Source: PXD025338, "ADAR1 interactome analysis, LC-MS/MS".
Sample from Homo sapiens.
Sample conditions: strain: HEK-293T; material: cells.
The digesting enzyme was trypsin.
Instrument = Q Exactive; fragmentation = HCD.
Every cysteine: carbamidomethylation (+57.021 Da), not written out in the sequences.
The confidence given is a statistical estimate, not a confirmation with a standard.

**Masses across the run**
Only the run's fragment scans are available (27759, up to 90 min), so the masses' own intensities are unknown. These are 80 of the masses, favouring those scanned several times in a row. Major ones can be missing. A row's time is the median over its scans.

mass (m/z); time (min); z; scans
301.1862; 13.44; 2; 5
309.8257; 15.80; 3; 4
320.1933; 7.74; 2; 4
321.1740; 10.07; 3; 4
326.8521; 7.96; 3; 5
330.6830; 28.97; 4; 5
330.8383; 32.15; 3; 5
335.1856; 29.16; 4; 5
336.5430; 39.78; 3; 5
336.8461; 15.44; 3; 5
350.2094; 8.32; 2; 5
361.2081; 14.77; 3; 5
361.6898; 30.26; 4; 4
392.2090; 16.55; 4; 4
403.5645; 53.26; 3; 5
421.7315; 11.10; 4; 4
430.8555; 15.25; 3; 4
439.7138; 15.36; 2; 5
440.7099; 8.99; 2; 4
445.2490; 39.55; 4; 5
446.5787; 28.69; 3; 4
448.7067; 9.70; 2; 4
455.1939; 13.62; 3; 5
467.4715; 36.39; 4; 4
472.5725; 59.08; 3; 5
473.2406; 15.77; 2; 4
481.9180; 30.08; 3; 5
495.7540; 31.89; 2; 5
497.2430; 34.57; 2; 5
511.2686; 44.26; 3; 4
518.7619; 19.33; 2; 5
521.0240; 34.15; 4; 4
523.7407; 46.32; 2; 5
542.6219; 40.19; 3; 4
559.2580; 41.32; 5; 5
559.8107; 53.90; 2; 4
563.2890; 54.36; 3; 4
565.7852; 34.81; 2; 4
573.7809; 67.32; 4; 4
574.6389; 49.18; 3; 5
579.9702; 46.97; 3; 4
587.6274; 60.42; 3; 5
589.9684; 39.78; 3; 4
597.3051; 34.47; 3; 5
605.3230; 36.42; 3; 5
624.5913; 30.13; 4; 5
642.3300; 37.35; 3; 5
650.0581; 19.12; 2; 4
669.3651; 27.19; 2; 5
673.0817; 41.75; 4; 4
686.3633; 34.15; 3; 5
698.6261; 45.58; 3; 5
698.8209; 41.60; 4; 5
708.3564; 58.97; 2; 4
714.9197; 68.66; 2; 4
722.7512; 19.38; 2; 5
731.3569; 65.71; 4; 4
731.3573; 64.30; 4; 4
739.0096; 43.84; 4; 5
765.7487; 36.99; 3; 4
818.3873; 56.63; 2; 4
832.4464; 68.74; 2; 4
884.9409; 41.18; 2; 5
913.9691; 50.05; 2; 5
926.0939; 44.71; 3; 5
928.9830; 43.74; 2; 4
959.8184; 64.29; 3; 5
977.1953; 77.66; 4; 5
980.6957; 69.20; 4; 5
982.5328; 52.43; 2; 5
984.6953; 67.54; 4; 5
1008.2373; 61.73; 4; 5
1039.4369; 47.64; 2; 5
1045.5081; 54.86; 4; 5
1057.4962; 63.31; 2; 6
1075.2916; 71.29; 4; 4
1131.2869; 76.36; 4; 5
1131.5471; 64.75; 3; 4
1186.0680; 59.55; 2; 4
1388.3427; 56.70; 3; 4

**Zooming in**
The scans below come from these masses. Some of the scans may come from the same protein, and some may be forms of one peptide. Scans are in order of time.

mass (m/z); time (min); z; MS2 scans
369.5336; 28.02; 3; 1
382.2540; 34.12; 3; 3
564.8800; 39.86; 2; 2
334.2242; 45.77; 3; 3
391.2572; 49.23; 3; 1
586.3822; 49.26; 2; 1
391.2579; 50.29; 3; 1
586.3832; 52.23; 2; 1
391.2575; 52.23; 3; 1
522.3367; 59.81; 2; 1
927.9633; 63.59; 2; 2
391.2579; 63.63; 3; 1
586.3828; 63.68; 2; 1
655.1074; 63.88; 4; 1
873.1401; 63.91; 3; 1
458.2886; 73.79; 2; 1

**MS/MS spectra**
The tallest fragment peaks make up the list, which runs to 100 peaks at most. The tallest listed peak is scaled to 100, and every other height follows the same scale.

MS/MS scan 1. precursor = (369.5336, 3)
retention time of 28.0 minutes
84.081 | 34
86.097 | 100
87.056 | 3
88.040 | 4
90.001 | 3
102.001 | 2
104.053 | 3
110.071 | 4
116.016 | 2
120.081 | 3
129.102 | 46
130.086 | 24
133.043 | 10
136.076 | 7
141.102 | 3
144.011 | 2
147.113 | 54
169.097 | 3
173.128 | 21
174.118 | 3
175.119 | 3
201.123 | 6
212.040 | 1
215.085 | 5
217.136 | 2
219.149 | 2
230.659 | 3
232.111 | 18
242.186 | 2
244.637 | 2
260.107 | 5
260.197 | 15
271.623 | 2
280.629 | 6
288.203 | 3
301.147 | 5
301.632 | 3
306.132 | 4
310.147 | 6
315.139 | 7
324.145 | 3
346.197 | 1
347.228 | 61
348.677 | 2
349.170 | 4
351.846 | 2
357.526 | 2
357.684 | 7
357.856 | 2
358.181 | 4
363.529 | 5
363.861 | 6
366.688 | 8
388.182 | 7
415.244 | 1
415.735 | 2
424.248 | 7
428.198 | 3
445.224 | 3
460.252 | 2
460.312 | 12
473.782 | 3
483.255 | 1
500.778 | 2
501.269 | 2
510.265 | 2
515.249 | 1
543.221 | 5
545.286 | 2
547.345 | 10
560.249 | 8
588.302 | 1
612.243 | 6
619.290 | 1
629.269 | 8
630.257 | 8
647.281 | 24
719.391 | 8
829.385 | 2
Ions assigned: 84.081 Imm-K-NH3, 86.097 Imm-L/I, 88.040 Imm-D, 129.102 y1-H2O+, 130.086 y1-NH3+, 133.043 a1+, 147.113 y1+, 173.128 SL-CO internal, 174.118 y3++, 201.123 SL internal, 230.659 y4++, 232.111 a2+, 242.186 y2-H2O+, 260.107 b2+, 260.197 y2+, 271.623 b5-H2O++, 280.629 b5++, 315.139 b6-H2O++, 324.145 b6++, 347.228 y3+, 363.529 parent-H2O+++, 363.861 parent-NH3+++, 388.182 KGDS internal, 415.244 y8-H2O++, 415.735 y8-NH3++, 424.248 y8++, 428.198 b4-NH3+, 445.224 b4+, 460.312 y4+, 473.782 y9++, 543.221 b5-NH3+, 547.345 y5+, 560.249 b5+, 619.290 a6+, 629.269 b6-H2O+, 630.257 b6-NH3+, 647.281 b6+, 719.391 y7+, 829.385 b8-H2O+
Putative peptide: CVKGDSLSLK
Confidence: secure, 99%
Next best: n/a

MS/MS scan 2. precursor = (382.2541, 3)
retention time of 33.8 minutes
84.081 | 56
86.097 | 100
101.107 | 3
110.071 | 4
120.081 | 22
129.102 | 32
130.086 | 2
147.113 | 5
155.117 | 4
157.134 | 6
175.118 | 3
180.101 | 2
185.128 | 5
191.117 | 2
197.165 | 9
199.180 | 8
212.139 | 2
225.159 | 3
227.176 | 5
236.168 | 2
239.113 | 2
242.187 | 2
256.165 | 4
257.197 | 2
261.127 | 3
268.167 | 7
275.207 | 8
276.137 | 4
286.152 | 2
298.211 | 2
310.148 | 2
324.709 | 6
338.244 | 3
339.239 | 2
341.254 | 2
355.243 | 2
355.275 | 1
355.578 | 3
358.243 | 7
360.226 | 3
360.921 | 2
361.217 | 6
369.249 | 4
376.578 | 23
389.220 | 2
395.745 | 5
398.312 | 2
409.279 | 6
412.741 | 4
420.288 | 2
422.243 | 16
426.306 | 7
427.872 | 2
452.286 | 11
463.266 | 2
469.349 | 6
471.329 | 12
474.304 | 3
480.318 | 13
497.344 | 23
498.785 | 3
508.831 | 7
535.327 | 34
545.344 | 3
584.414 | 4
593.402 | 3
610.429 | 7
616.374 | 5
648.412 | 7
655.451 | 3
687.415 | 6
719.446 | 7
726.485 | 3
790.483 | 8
Ions assigned: 84.081 Imm-K-NH3, 86.097 Imm-L/I, 101.107 a1+, 129.102 y1-H2O+, 130.086 y1-NH3+, 147.113 y1+, 157.134 LA-CO internal, 185.128 LA internal, 199.180 IL-CO internal, 225.159 b2-NH3+, 227.176 IL internal, 236.168 y4-CH4SO++, 242.187 b2+, 256.165 LAA internal, 257.197 y2-H2O+, 261.127 IM[Oxidation] internal, 268.167 y4++, 275.207 y2+, 276.137 M[Oxidation]K internal, 298.211 ILA internal, 324.709 y5++, 338.244 b3-NH3+, 358.243 y3-CH4SO+, 360.226 y6++, 360.921 parent-CH4SO+++, 369.249 ILAA internal, 376.578 parent-NH3+++, 389.220 IM[Oxidation]K internal, 395.745 y7++, 398.312 a4+, 409.279 b4-NH3+, 420.288 y8-CH4SO++, 422.243 y3+, 426.306 b4+, 452.286 y8++, 469.349 a5+, 471.329 y4-CH4SO+, 480.318 b5-NH3+, 497.344 b5+, 508.831 y9++, 535.327 y4+, 584.414 y5-CH4SO+, 593.402 b6-NH3+, 610.429 b6+, 648.412 y5+, 655.451 y6-CH4SO+, 719.446 y6+, 726.485 y7-CH4SO+, 790.483 y7+
Putative peptide: KILAAIIM[Oxidation]KK
Confidence: secure, 99%
Next best: n/a

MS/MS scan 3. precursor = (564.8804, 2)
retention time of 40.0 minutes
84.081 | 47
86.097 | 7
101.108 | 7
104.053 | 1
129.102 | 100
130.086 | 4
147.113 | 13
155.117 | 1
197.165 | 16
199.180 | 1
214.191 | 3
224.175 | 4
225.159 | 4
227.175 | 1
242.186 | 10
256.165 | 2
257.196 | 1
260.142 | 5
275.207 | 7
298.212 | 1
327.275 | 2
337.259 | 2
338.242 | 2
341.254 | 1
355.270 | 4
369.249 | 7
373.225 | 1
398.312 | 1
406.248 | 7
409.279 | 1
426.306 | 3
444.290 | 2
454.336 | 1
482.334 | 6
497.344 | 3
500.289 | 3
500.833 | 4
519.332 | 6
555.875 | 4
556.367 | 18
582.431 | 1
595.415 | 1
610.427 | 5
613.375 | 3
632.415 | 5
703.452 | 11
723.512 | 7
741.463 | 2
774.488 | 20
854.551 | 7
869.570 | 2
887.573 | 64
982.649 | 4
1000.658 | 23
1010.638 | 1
Relative to scan 2, the neutral mass is about 15.99 Da lighter. Recurring here: scan 2's b2+, b4+, b5+, b6+, y1+ and y2+. Moved by the same mass: that scan's y3+ to 406.248, y4+ to 519.332, y5+ to 632.415, y6+ to 703.452, y7+ to 774.488.
Ions assigned: 84.081 Imm-K-NH3, 86.097 Imm-L/I, 101.108 a1+, 104.053 Imm-M, 129.102 y1-H2O+, 130.086 y1-NH3+, 147.113 y1+, 199.180 IL-CO internal, 214.191 a2+, 224.175 b2-H2O+, 225.159 b2-NH3+, 227.175 IL internal, 242.186 b2+, 256.165 LAA internal, 257.196 y2-H2O+, 260.142 MK internal, 275.207 y2+, 298.212 ILA internal, 327.275 a3+, 337.259 b3-H2O+, 338.242 b3-NH3+, 355.270 b3+, 369.249 ILAA internal, 373.225 IMK internal, 398.312 a4+, 406.248 y3+, 409.279 b4-NH3+, 426.306 b4+, 444.290 y8++, 497.344 b5+, 500.833 y9++, 519.332 y4+, 555.875 parent-H2O++, 556.367 parent-NH3++, 582.431 a6+, 610.427 b6+, 632.415 y5+, 703.452 y6+, 723.512 b7+, 774.488 y7+, 854.551 b8+, 887.573 y8+, 982.649 b9+, 1000.658 y9+
Putative peptide: KILAAIIMKK
Confidence: secure, 99%
Next best: n/a

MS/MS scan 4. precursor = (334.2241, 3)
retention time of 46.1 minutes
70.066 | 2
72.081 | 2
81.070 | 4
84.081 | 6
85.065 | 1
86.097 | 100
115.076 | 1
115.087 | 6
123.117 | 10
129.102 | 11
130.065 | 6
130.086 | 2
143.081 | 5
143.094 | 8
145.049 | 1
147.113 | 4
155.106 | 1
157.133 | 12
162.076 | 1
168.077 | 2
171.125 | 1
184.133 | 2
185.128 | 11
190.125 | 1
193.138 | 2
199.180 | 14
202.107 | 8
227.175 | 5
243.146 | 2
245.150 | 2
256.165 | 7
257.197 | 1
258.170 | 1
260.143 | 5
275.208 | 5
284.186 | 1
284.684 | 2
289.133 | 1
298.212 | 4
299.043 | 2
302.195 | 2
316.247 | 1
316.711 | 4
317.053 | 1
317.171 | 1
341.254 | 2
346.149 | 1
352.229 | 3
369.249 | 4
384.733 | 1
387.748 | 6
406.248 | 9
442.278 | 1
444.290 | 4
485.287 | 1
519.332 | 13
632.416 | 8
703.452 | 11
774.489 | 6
Relative to scan 3, this peptide measures about 128.10 Da lighter. Shared peaks include scan 3's y1+, y2+, y3+, y4+, y5+, y6+, y7+ and y8++. Moved by the same mass: scan 3's b3+ to 227.175 (b2+ here), b4+ to 298.212 (b3+ here), b5+ to 369.249 (b4+ here).
Ions assigned: 84.081 Imm-K-NH3, 86.097 Imm-L/I, 115.087 AA-CO internal, 129.102 y1-H2O+, 130.086 y1-NH3+, 143.081 AA internal, 147.113 y1+, 157.133 LA-CO internal, 185.128 LA internal, 199.180 a2+, 227.175 b2+, 256.165 LAA internal, 257.197 y2-H2O+, 260.143 MK internal, 275.208 y2+, 298.212 b3+, 316.711 y5++, 341.254 a4+, 352.229 y6++, 369.249 b4+, 387.748 y7++, 406.248 y3+, 444.290 y8++, 519.332 y4+, 632.416 y5+, 703.452 y6+, 774.489 y7+
Putative peptide: ILAAIIMKK
Confidence: secure, 99%
Next best: n/a

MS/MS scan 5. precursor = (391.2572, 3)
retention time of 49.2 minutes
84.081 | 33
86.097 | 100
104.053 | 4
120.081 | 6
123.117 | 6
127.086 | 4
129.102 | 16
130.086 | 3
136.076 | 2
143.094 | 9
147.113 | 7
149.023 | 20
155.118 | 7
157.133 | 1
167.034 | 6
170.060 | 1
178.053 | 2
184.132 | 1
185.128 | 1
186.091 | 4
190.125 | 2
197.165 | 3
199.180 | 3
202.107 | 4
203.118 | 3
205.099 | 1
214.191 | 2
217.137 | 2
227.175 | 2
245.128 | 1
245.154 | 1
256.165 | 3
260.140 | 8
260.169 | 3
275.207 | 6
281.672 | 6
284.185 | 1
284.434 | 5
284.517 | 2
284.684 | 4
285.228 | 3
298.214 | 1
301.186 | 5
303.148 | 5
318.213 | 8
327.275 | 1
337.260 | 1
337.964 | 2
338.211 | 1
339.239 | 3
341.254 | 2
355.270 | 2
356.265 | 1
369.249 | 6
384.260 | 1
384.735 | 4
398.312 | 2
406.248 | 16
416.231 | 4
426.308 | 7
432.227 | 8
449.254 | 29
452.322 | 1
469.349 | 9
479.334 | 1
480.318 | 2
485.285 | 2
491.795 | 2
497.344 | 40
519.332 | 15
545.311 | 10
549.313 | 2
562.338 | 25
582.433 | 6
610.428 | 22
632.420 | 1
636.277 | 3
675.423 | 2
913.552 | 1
Compared with scan 3, the neutral mass is about 43.00 Da heavier. Recurring here: scan 3's b3+, b4+, b5+, b6+ and y1+. Moved by the same mass: that scan's y2+ to 318.213, y3+ to 449.254, y4+ to 562.338, y5+ to 675.423.
Ions assigned: 84.081 Imm-K-NH3, 86.097 Imm-L/I, 104.053 Imm-M, 129.102 y1-H2O+, 130.086 y1-NH3+, 147.113 y1+, 157.133 LA-CO internal, 185.128 LA internal, 199.180 IL-CO internal, 214.191 a2+, 227.175 IL internal, 256.165 LAA internal, 281.672 y4++, 298.214 ILA internal, 301.186 y2-NH3+, 303.148 MK[Carbamyl] internal, 318.213 y2+, 327.275 a3+, 337.260 b3-H2O+, 338.211 y5++, 355.270 b3+, 369.249 ILAA internal, 398.312 a4+, 416.231 IMK[Carbamyl] internal, 426.308 b4+, 432.227 y3-NH3+, 449.254 y3+, 469.349 a5+, 479.334 b5-H2O+, 480.318 b5-NH3+, 497.344 b5+, 545.311 y4-NH3+, 562.338 y4+, 582.433 a6+, 610.428 b6+, 675.423 y5+, 913.552 y8-NH3+
Putative peptide: KILAAIIMK[Carbamyl]K
Confidence: probable, 90%
Next best: n/a

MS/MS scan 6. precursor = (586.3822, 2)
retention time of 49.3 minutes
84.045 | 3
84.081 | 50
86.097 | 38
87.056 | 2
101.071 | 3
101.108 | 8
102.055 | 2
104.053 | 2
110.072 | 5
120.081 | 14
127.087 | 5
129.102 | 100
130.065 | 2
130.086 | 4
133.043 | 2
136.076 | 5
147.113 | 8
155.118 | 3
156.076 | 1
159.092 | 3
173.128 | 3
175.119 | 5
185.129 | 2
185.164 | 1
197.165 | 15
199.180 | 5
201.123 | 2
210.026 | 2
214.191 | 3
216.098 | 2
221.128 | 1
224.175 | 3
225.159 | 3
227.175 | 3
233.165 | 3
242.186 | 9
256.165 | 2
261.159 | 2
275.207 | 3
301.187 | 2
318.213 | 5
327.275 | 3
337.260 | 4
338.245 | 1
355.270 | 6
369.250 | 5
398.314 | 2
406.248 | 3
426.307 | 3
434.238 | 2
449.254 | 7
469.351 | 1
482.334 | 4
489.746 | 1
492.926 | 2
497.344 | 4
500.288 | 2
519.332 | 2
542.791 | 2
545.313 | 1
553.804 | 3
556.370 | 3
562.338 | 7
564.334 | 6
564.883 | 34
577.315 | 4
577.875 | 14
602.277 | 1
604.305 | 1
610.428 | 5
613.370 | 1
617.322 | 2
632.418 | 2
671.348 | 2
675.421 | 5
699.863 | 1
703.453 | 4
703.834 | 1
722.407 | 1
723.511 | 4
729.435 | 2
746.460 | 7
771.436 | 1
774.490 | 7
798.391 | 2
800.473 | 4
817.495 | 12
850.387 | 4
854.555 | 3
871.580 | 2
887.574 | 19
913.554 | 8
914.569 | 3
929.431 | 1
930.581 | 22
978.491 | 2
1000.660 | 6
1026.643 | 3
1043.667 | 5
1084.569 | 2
The same neutral mass as scan 5, in a different charge state and at about the same time. Recurring here: that scan's b4+, b5+, b6+, y1+, y2+, y3+, y4+ and y5+.
Ions assigned: 84.081 Imm-K-NH3, 86.097 Imm-L/I, 101.108 a1+, 104.053 Imm-M, 129.102 y1-H2O+, 130.086 y1-NH3+, 147.113 y1+, 214.191 a2+, 224.175 b2-H2O+, 225.159 b2-NH3+, 242.186 b2+, 256.165 LAA internal, 301.187 y2-NH3+, 318.213 y2+, 327.275 a3+, 337.260 b3-H2O+, 338.245 b3-NH3+, 355.270 b3+, 369.250 ILAA internal, 398.314 a4+, 426.307 b4+, 449.254 y3+, 469.351 a5+, 497.344 b5+, 545.313 y4-NH3+, 562.338 y4+, 577.875 parent-NH3++, 610.428 b6+, 675.421 y5+, 723.511 b7+, 729.435 y6-NH3+, 746.460 y6+, 800.473 y7-NH3+, 817.495 y7+, 854.555 b8+, 913.554 y8-NH3+, 930.581 y8+, 1026.643 y9-NH3+, 1043.667 y9+
Putative peptide: KILAAIIMK[Carbamyl]K
Confidence: probable, 90%
Next best: n/a

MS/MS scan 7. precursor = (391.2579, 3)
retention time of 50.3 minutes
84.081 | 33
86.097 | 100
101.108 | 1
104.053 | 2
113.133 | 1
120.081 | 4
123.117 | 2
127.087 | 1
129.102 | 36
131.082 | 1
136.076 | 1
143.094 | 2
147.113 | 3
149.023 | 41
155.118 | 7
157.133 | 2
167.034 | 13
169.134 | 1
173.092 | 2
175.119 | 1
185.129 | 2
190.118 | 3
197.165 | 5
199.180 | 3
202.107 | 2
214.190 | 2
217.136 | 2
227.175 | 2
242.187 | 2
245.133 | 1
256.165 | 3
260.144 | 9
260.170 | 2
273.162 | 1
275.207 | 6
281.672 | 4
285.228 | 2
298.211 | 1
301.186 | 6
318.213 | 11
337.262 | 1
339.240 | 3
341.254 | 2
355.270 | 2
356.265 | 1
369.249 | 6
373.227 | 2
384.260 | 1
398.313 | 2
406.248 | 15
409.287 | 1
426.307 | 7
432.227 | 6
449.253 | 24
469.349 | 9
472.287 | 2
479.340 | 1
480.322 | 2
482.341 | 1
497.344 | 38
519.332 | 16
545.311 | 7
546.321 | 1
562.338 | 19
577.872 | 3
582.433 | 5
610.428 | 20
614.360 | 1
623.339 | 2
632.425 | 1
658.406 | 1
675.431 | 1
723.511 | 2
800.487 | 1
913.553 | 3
Ions assigned: 84.081 Imm-K-NH3, 86.097 Imm-L/I, 101.108 a1+, 104.053 Imm-M, 129.102 y1-H2O+, 147.113 y1+, 157.133 LA-CO internal, 169.134 b3-H2O++, 185.129 LA internal, 199.180 IL-CO internal, 214.190 a2+, 217.136 IM-CO internal, 227.175 IL internal, 242.187 b2+, 245.133 IM internal, 256.165 LAA internal, 273.162 y4-NH3++, 281.672 y4++, 298.211 ILA internal, 301.186 y2-NH3+, 318.213 y2+, 337.262 b3-H2O+, 355.270 b3+, 369.249 ILAA internal, 398.313 a4+, 426.307 b4+, 432.227 y3-NH3+, 449.253 y3+, 469.349 a5+, 480.322 b5-NH3+, 497.344 b5+, 545.311 y4-NH3+, 562.338 y4+, 582.433 a6+, 610.428 b6+, 723.511 b7+, 913.553 y8-NH3+
Putative peptide: KILAAIIMK[Carbamyl]K
Confidence: uncertain, 45%
Next best: KILAAIIMKK[Carbamyl], uncertain, 45%

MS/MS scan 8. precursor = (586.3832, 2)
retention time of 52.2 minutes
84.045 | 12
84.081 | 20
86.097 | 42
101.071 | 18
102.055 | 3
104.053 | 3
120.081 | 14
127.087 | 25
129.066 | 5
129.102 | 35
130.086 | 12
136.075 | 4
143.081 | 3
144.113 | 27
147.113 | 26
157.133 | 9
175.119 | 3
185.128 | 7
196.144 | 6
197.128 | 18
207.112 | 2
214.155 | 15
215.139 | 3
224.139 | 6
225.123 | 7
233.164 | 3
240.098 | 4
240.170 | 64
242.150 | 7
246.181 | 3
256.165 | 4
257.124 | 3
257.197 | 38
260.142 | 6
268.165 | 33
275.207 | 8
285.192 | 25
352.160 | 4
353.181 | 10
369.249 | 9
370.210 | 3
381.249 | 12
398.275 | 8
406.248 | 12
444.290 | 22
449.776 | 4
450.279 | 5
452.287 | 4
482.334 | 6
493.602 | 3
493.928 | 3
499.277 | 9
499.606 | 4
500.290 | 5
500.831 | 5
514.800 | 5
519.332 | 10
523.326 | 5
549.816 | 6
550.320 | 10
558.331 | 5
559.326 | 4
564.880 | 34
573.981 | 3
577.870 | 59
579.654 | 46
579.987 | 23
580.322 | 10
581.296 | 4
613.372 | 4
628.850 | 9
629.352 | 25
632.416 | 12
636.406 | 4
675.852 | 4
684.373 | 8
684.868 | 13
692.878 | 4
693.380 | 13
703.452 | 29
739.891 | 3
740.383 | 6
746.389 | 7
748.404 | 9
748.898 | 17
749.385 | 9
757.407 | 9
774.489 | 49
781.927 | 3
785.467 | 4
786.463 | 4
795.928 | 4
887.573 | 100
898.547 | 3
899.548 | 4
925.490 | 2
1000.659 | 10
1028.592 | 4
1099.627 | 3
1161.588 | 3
Compared with scan 3, this peptide measures about 43.01 Da heavier. Shared peaks include that scan's y4+, y5+, y6+, y7+, y8+, y8++, y9+ and y9++. Moved by the same mass: that scan's b2+ to 285.192, b3+ to 398.275.
Ions assigned: 84.081 Imm-K-NH3, 86.097 Imm-L/I, 104.053 Imm-M, 129.102 y1-H2O+, 130.086 y1-NH3+, 143.081 AA internal, 144.113 a1+, 147.113 y1+, 157.133 LA-CO internal, 185.128 LA internal, 256.165 LAA internal, 257.197 a2+, 260.142 MK internal, 268.165 b2-NH3+, 275.207 y2+, 285.192 b2+, 369.249 ILAA internal, 381.249 b3-NH3+, 398.275 b3+, 406.248 y3+, 444.290 y8++, 452.287 b4-NH3+, 500.831 y9++, 519.332 y4+, 523.326 b5-NH3+, 577.870 parent-NH3++, 632.416 y5+, 636.406 b6-NH3+, 703.452 y6+, 774.489 y7+, 887.573 y8+, 1000.659 y9+
Putative peptide: K[Carbamyl]ILAAIIMKK
Confidence: probable, 90%
Next best: n/a

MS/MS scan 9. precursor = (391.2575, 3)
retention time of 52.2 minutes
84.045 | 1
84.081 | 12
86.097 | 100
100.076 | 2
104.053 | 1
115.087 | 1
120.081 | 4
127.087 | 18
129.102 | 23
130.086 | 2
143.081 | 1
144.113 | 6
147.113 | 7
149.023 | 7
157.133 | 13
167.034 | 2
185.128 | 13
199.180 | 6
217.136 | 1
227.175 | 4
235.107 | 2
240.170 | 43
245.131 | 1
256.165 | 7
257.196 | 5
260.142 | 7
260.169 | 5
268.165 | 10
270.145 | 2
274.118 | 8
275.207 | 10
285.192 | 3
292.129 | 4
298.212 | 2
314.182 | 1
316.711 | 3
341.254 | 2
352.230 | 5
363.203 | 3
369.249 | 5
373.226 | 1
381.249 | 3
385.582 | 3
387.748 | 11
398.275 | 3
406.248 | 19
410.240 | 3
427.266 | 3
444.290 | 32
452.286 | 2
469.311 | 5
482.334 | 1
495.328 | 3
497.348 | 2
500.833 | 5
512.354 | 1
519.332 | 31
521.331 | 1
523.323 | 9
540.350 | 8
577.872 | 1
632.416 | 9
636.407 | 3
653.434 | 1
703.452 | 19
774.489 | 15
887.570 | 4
Same neutral mass as scan 8, in a different charge state and at about the same time. A modification may sit on another residue here, which would move the fragments between the two sites. Shared peaks include scan 8's y3+, y4+, y5+, y6+, y7+, y8+, y8++ and y9++.
Ions assigned: 84.081 Imm-K-NH3, 86.097 Imm-L/I, 104.053 Imm-M, 115.087 AA-CO internal, 129.102 y1-H2O+, 130.086 y1-NH3+, 143.081 AA internal, 144.113 a1+, 147.113 y1+, 157.133 LA-CO internal, 185.128 LA internal, 199.180 IL-CO internal, 217.136 IM-CO internal, 227.175 IL internal, 245.131 IM internal, 256.165 LAA internal, 257.196 a2+, 260.142 MK internal, 260.169 y4++, 268.165 b2-NH3+, 275.207 y2+, 285.192 b2+, 298.212 ILA internal, 316.711 y5++, 352.230 y6++, 369.249 ILAA internal, 373.226 IMK internal, 381.249 b3-NH3+, 385.582 parent-NH3+++, 387.748 y7++, 398.275 b3+, 406.248 y3+, 444.290 y8++, 452.286 b4-NH3+, 469.311 b4+, 500.833 y9++, 512.354 a5+, 519.332 y4+, 523.323 b5-NH3+, 540.350 b5+, 632.416 y5+, 636.407 b6-NH3+, 653.434 b6+, 703.452 y6+, 774.489 y7+, 887.570 y8+
Putative peptide: [Carbamyl]-KILAAIIMKK
Confidence: probable, 85%
Next best: n/a

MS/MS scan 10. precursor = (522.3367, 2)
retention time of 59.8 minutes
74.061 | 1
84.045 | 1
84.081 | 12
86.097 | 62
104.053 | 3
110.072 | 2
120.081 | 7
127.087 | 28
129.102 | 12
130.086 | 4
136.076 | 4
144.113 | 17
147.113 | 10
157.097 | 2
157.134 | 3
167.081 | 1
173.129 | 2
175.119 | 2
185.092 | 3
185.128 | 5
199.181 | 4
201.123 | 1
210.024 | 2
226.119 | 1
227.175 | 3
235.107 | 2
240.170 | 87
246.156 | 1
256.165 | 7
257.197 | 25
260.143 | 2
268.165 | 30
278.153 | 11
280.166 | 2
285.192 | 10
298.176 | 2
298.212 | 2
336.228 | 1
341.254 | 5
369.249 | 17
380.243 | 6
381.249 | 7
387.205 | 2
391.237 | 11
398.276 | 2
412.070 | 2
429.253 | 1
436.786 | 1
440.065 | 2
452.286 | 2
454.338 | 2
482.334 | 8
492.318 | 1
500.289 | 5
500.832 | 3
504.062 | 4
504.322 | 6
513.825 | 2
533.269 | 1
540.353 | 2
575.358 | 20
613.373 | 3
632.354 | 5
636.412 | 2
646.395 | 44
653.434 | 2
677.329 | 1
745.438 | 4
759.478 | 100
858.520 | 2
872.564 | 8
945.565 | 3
Compared with scan 9, the neutral mass is about 128.09 Da lighter. The peaks in common include scan 9's b2+, b3+, b5+, b6+ and y1+. Moved by the same mass: that scan's y3+ to 278.153 (y2+ here), y4+ to 391.237 (y3+ here), y5+ to 504.322 (y4+ here), y6+ to 575.358 (y5+ here), y7+ to 646.395 (y6+ here).
Ions assigned: 84.081 Imm-K-NH3, 86.097 Imm-L/I, 104.053 Imm-M, 129.102 y1-H2O+, 130.086 y1-NH3+, 144.113 a1+, 147.113 y1+, 157.134 LA-CO internal, 185.128 LA internal, 199.181 IL-CO internal, 227.175 IL internal, 256.165 LAA internal, 257.197 a2+, 260.143 y2-H2O+, 268.165 b2-NH3+, 278.153 y2+, 285.192 b2+, 298.212 ILA internal, 369.249 ILAA internal, 380.243 y7++, 381.249 b3-NH3+, 391.237 y3+, 398.276 b3+, 429.253 AIIM internal, 436.786 y8++, 452.286 b4-NH3+, 504.322 y4+, 513.825 parent-NH3++, 540.353 b5+, 575.358 y5+, 636.412 b6-NH3+, 646.395 y6+, 653.434 b6+, 759.478 y7+, 872.564 y8+
Putative peptide: K[Carbamyl]ILAAIIMK
Confidence: probable, 85%
Next best: n/a

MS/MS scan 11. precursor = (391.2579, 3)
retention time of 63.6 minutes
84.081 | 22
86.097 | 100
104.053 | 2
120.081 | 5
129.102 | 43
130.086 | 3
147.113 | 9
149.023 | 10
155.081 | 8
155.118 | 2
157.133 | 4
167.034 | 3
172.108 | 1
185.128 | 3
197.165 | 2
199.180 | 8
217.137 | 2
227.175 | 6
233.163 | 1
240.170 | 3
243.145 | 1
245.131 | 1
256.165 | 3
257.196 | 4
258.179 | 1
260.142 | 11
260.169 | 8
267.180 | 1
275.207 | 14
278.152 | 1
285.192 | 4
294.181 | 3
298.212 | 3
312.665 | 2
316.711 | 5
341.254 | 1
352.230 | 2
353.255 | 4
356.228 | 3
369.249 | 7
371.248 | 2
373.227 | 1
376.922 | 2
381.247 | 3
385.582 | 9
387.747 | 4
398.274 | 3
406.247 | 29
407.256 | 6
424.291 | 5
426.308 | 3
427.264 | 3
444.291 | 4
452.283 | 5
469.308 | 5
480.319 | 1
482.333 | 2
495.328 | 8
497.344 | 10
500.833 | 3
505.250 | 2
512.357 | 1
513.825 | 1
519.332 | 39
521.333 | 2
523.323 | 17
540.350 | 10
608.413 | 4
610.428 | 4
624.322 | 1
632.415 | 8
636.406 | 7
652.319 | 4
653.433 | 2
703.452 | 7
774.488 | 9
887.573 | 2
Same neutral mass as scan 8, in a different charge state, but 11 min later. A modification may sit on another residue here, which would move the fragments between the two sites. Recurring here: scan 8's y3+, y4+, y5+, y6+, y7+, y8+, y8++ and y9++.
Ions assigned: 84.081 Imm-K-NH3, 86.097 Imm-L/I, 104.053 Imm-M, 129.102 y1-H2O+, 130.086 y1-NH3+, 147.113 y1+, 157.133 LA-CO internal, 172.108 b1+, 185.128 LA internal, 199.180 IL-CO internal, 217.137 IM-CO internal, 227.175 IL internal, 245.131 IM internal, 256.165 LAA internal, 257.196 a2+, 258.179 y2-NH3+, 260.142 MK internal, 260.169 y4++, 267.180 b2-H2O+, 275.207 y2+, 285.192 b2+, 298.212 ILA internal, 316.711 y5++, 352.230 y6++, 369.249 ILAA internal, 373.227 IMK internal, 381.247 b3-NH3+, 385.582 parent-NH3+++, 387.747 y7++, 398.274 b3+, 406.247 y3+, 444.291 y8++, 452.283 b4-NH3+, 469.308 b4+, 500.833 y9++, 512.357 a5+, 519.332 y4+, 523.323 b5-NH3+, 540.350 b5+, 632.415 y5+, 636.406 b6-NH3+, 653.433 b6+, 703.452 y6+, 774.488 y7+, 887.573 y8+
Putative peptide: [Carbamyl]-KILAAIIMKK
Confidence: probable, 90%
Next best: n/a

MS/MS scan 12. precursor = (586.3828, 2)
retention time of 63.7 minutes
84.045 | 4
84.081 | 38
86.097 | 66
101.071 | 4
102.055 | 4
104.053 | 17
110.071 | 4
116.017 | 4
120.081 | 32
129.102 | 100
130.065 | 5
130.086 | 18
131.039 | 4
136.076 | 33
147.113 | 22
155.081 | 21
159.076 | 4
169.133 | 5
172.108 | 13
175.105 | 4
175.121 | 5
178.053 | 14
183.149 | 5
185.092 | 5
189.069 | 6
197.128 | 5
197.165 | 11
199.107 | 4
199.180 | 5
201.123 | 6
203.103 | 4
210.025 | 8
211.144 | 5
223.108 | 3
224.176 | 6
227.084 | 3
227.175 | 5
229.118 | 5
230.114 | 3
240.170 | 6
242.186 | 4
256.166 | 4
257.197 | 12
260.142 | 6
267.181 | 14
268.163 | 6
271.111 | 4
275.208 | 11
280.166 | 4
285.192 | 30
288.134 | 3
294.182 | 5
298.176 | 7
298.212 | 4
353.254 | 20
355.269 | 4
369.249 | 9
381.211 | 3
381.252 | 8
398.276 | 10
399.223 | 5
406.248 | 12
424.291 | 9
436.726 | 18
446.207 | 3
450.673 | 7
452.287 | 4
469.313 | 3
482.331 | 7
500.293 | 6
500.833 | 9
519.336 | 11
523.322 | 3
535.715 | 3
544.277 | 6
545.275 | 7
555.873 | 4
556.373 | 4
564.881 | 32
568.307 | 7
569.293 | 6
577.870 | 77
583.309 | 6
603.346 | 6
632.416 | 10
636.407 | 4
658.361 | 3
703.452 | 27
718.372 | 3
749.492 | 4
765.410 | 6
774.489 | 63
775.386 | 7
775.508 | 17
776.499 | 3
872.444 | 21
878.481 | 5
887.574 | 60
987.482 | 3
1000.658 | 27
The same neutral mass as scan 9, at another charge, but 11 min later. The peaks in common include that scan's y2+, y3+, y4+, y5+, y6+, y7+, y8+ and y9++.
Ions assigned: 84.081 Imm-K-NH3, 86.097 Imm-L/I, 104.053 Imm-M, 129.102 y1-H2O+, 130.086 y1-NH3+, 147.113 y1+, 172.108 b1+, 199.180 IL-CO internal, 227.175 IL internal, 256.166 LAA internal, 257.197 a2+, 260.142 MK internal, 267.181 b2-H2O+, 268.163 b2-NH3+, 275.208 y2+, 285.192 b2+, 298.212 ILA internal, 369.249 ILAA internal, 381.252 b3-NH3+, 398.276 b3+, 406.248 y3+, 452.287 b4-NH3+, 469.313 b4+, 500.833 y9++, 519.336 y4+, 523.322 b5-NH3+, 577.870 parent-NH3++, 632.416 y5+, 636.407 b6-NH3+, 703.452 y6+, 749.492 b7-NH3+, 774.489 y7+, 887.574 y8+, 1000.658 y9+
Putative peptide: [Carbamyl]-KILAAIIMKK
Confidence: favoured, 80%
Next best: K[Carbamyl]ILAAIIMKK, outside chance, 10%

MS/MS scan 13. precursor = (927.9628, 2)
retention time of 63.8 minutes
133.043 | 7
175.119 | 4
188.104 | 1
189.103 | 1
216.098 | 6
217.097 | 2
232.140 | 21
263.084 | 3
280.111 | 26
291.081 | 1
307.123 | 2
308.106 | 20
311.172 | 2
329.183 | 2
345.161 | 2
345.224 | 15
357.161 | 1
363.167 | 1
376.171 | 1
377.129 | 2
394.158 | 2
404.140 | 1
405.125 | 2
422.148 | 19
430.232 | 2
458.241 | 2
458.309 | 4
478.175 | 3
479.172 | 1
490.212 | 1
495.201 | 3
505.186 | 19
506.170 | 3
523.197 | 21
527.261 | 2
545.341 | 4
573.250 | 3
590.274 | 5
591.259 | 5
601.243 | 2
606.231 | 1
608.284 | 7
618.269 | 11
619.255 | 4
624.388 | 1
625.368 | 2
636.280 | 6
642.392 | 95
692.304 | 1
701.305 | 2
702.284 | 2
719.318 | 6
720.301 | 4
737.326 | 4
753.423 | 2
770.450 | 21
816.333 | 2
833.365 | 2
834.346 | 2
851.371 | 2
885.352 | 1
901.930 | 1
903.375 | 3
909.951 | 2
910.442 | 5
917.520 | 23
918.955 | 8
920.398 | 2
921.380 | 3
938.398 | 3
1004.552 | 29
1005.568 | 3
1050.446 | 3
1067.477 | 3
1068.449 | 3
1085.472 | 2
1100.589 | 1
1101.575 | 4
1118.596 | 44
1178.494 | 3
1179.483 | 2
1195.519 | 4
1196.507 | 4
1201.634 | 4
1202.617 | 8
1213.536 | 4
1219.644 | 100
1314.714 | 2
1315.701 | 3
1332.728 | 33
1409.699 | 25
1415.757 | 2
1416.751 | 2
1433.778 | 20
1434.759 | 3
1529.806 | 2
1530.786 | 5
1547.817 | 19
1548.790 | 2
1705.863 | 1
Ions assigned: 133.043 a1+, 175.119 y1+, 188.104 NT-CO internal, 216.098 NT internal, 232.140 y2+, 280.111 a2+, 308.106 b2+, 311.172 NTL-H2O internal, 329.183 NTL internal, 345.224 y3+, 363.167 FNT internal, 394.158 a3+, 404.140 b3-H2O+, 405.125 b3-NH3+, 422.148 b3+, 430.232 NTLT internal, 458.309 y4+, 495.201 a4+, 505.186 b4-H2O+, 506.170 b4-NH3+, 523.197 b4+, 545.341 y5+, 608.284 a5+, 618.269 b5-H2O+, 619.255 b5-NH3+, 624.388 y6-H2O+, 625.368 y6-NH3+, 636.280 b5+, 642.392 y6+, 719.318 b6-H2O+, 720.301 b6-NH3+, 737.326 b6+, 753.423 y7-NH3+, 770.450 y7+, 833.365 b7-H2O+, 834.346 b7-NH3+, 851.371 b7+, 917.520 y8+, 918.955 parent-H2O++, 920.398 b8-H2O+, 921.380 b8-NH3+, 938.398 b8+, 1004.552 y9+, 1068.449 b9-NH3+, 1085.472 b9+, 1100.589 y10-H2O+, 1101.575 y10-NH3+, 1118.596 y10+, 1195.519 b10-H2O+, 1196.507 b10-NH3+, 1201.634 y11-H2O+, 1202.617 y11-NH3+, 1213.536 b10+, 1219.644 y11+, 1314.714 y12-H2O+, 1315.701 y12-NH3+, 1332.728 y12+, 1415.757 y13-H2O+, 1416.751 y13-NH3+, 1433.778 y13+, 1529.806 y14-H2O+, 1530.786 y14-NH3+, 1547.817 y14+
Putative peptide: CFNTLTNSFQPSLLGR
Confidence: secure, 99%
Next best: n/a

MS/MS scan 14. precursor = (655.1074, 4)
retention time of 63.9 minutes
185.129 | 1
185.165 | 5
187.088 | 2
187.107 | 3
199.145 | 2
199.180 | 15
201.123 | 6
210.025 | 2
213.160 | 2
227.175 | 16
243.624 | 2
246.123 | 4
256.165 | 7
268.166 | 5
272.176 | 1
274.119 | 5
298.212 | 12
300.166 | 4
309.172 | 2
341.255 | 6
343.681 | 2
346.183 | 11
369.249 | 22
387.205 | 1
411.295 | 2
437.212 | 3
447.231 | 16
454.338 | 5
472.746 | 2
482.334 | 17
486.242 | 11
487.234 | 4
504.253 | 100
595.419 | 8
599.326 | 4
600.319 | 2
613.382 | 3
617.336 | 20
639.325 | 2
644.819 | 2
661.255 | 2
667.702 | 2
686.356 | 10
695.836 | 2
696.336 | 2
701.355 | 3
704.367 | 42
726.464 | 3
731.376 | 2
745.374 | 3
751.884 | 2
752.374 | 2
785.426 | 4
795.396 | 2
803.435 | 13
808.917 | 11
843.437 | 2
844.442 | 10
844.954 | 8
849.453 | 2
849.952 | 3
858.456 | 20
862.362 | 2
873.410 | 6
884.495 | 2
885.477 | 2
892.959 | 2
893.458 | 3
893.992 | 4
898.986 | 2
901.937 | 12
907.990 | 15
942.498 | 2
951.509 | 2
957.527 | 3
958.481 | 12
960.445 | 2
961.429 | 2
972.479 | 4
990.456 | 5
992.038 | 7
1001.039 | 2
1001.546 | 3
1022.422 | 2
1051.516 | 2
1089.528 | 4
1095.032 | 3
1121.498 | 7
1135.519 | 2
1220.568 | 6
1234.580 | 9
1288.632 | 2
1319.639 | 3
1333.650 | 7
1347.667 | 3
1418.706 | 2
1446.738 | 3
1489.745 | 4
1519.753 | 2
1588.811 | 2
Against scan 4, the neutral mass is about 1616.75 Da heavier. The peaks in common include scan 4's b2+, b3+ and b4+.
Ions assigned: 185.129 LA internal, 187.107 VS internal, 199.145 VV internal, 199.180 a2+, 201.123 SL internal, 227.175 b2+, 243.624 y5-H2O++, 256.165 LAA internal, 298.212 b3+, 300.166 y6-H2O++, 309.172 y6++, 341.255 a4+, 343.681 y7-H2O++, 346.183 y3+, 369.249 b4+, 387.205 MGVV internal, 447.231 y4+, 454.338 a5+, 482.334 b5+, 486.242 y5-H2O+, 504.253 y5+, 595.419 b6+, 599.326 y6-H2O+, 617.336 y6+, 667.702 b19+++, 686.356 y7-H2O+, 704.367 y7+, 726.464 b7+, 785.426 y8-H2O+, 803.435 y8+, 808.917 b15++, 849.453 b16-H2O++, 849.952 b16-H2O++ iso1, 858.456 b16++, 884.495 y9-H2O+, 885.477 y9-NH3+, 898.986 b17-H2O++, 907.990 b17++, 957.527 b18++, 992.038 b19-H2O++, 1001.039 b19++, 1001.546 b19++ iso1
Putative peptide: ILAAIIMKKDSEDMGVVVSLGTGNR
Confidence: secure, 99%
Next best: n/a

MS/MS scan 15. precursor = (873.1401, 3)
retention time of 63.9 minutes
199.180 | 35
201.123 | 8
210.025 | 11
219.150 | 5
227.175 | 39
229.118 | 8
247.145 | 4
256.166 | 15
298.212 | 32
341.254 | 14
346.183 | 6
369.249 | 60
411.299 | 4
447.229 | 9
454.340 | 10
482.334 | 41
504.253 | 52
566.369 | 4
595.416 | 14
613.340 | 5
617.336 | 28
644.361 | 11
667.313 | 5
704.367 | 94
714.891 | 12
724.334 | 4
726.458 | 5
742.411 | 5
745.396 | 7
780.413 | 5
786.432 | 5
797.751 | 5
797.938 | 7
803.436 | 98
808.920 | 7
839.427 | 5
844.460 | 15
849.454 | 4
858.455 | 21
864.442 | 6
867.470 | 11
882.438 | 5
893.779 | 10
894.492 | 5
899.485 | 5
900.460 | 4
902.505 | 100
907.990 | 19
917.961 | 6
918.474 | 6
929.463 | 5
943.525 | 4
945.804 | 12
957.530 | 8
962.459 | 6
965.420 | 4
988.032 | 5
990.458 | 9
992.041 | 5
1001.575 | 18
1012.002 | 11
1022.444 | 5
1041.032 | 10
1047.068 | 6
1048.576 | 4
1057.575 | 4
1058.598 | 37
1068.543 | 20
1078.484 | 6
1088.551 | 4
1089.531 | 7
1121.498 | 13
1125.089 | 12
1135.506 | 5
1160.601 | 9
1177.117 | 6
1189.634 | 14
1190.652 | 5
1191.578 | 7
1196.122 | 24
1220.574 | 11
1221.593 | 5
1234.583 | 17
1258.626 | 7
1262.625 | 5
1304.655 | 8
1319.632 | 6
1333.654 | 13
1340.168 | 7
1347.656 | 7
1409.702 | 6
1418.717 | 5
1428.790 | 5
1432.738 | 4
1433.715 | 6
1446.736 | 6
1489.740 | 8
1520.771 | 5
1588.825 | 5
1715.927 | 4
Same neutral mass as scan 14, in a different charge state and at about the same time. Recurring here: scan 14's b17++, b18++, y3+, y4+, y5+, y6+, y7+ and y8+.
Ions assigned: 199.180 a2+, 201.123 SL internal, 227.175 b2+, 256.166 LAA internal, 298.212 b3+, 341.254 a4+, 346.183 y3+, 369.249 b4+, 447.229 y4+, 454.340 a5+, 482.334 b5+, 504.253 y5+, 595.416 b6+, 617.336 y6+, 704.367 y7+, 714.891 b13++, 726.458 b7+, 780.413 b14++, 797.751 y23+++, 803.436 y8+, 808.920 b15++, 849.454 b16-H2O++, 858.455 b16++, 867.470 parent-NH3+++, 882.438 y17++, 899.485 b17-NH3++, 902.505 y9+, 907.990 b17++, 957.530 b18++, 992.041 b19-H2O++, 1001.575 y10+, 1012.002 y19++, 1048.576 b20-H2O++, 1057.575 b20++, 1058.598 y11+, 1068.543 y20++, 1125.089 y21++, 1160.601 y22++, 1189.634 y12+, 1196.122 y23++, 1304.655 y13+, 1428.790 b13+, 1433.715 y14+
Putative peptide: ILAAIIMKKDSEDMGVVVSLGTGNR
Confidence: secure, 99%
Next best: n/a

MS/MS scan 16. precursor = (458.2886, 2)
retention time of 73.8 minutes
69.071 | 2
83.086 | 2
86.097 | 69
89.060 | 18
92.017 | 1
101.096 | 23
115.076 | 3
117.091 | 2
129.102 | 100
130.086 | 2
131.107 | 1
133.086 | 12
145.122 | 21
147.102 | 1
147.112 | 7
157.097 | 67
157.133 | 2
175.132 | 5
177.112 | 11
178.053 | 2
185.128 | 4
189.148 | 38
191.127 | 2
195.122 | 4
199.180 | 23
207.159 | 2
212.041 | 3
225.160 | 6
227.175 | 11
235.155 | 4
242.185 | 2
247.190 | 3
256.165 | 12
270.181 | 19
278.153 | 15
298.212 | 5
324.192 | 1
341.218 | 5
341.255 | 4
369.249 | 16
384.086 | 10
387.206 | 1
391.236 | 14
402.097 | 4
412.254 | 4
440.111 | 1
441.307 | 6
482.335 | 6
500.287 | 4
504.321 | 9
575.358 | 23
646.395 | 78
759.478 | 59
Compared with scan 10, the neutral mass is about 128.10 Da lighter. Recurring here: scan 10's y1+, y2+, y3+, y4+, y5+, y6+ and y7+. Shifted by that mass: that scan's b2+ to 157.097 (b1+ here), b3+ to 270.181 (b2+ here), b5+ to 412.254 (b4+ here).
Ions assigned: 86.097 Imm-L/I, 129.102 a1+, 130.086 y1-NH3+, 147.112 y1+, 157.097 b1+, 157.133 LA-CO internal, 185.128 LA internal, 199.180 II-CO internal, 227.175 II internal, 242.185 a2+, 256.165 LAA internal, 270.181 b2+, 278.153 y2+, 298.212 AII internal, 341.218 b3+, 369.249 LAAI internal, 391.236 y3+, 412.254 b4+, 504.321 y4+, 575.358 y5+, 646.395 y6+, 759.478 y7+
Putative peptide: [Carbamyl]-ILAAIIMK
Confidence: probable, 85%
Next best: n/a

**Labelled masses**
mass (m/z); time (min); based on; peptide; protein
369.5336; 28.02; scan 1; CVKGDSLSLK; ADAR
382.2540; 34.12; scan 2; KILAAIIM[Oxidation]KK; ADAR
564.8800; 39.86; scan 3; KILAAIIMKK; ADAR
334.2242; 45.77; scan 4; ILAAIIMKK; ADAR
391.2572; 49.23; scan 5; KILAAIIMK[Carbamyl]K; ADAR
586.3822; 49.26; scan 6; KILAAIIMK[Carbamyl]K; ADAR
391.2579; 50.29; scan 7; KILAAIIMK[Carbamyl]K (site uncertain); ADAR
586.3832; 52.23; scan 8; K[Carbamyl]ILAAIIMKK; ADAR
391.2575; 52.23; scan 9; [Carbamyl]-KILAAIIMKK; ADAR
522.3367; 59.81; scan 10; K[Carbamyl]ILAAIIMK; ADAR
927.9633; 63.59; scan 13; CFNTLTNSFQPSLLGR; ADAR
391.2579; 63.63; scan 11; [Carbamyl]-KILAAIIMKK; ADAR
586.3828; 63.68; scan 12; [Carbamyl]-KILAAIIMKK (site uncertain); ADAR
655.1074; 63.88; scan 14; ILAAIIMKKDSEDMGVVVSLGTGNR; ADAR
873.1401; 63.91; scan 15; ILAAIIMKKDSEDMGVVVSLGTGNR; ADAR
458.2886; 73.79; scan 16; [Carbamyl]-ILAAIIMK; ADAR

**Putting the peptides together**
- Scans 1, 2, 3, 4, 5, 6, 7, 8, 9, 10, 11, 12, 13, 14, 15 and 16: 7 peptides of Double-stranded RNA-specific adenosine deaminase (ADAR, P55265). These scans cover residues 851-902 of its 1226 residues.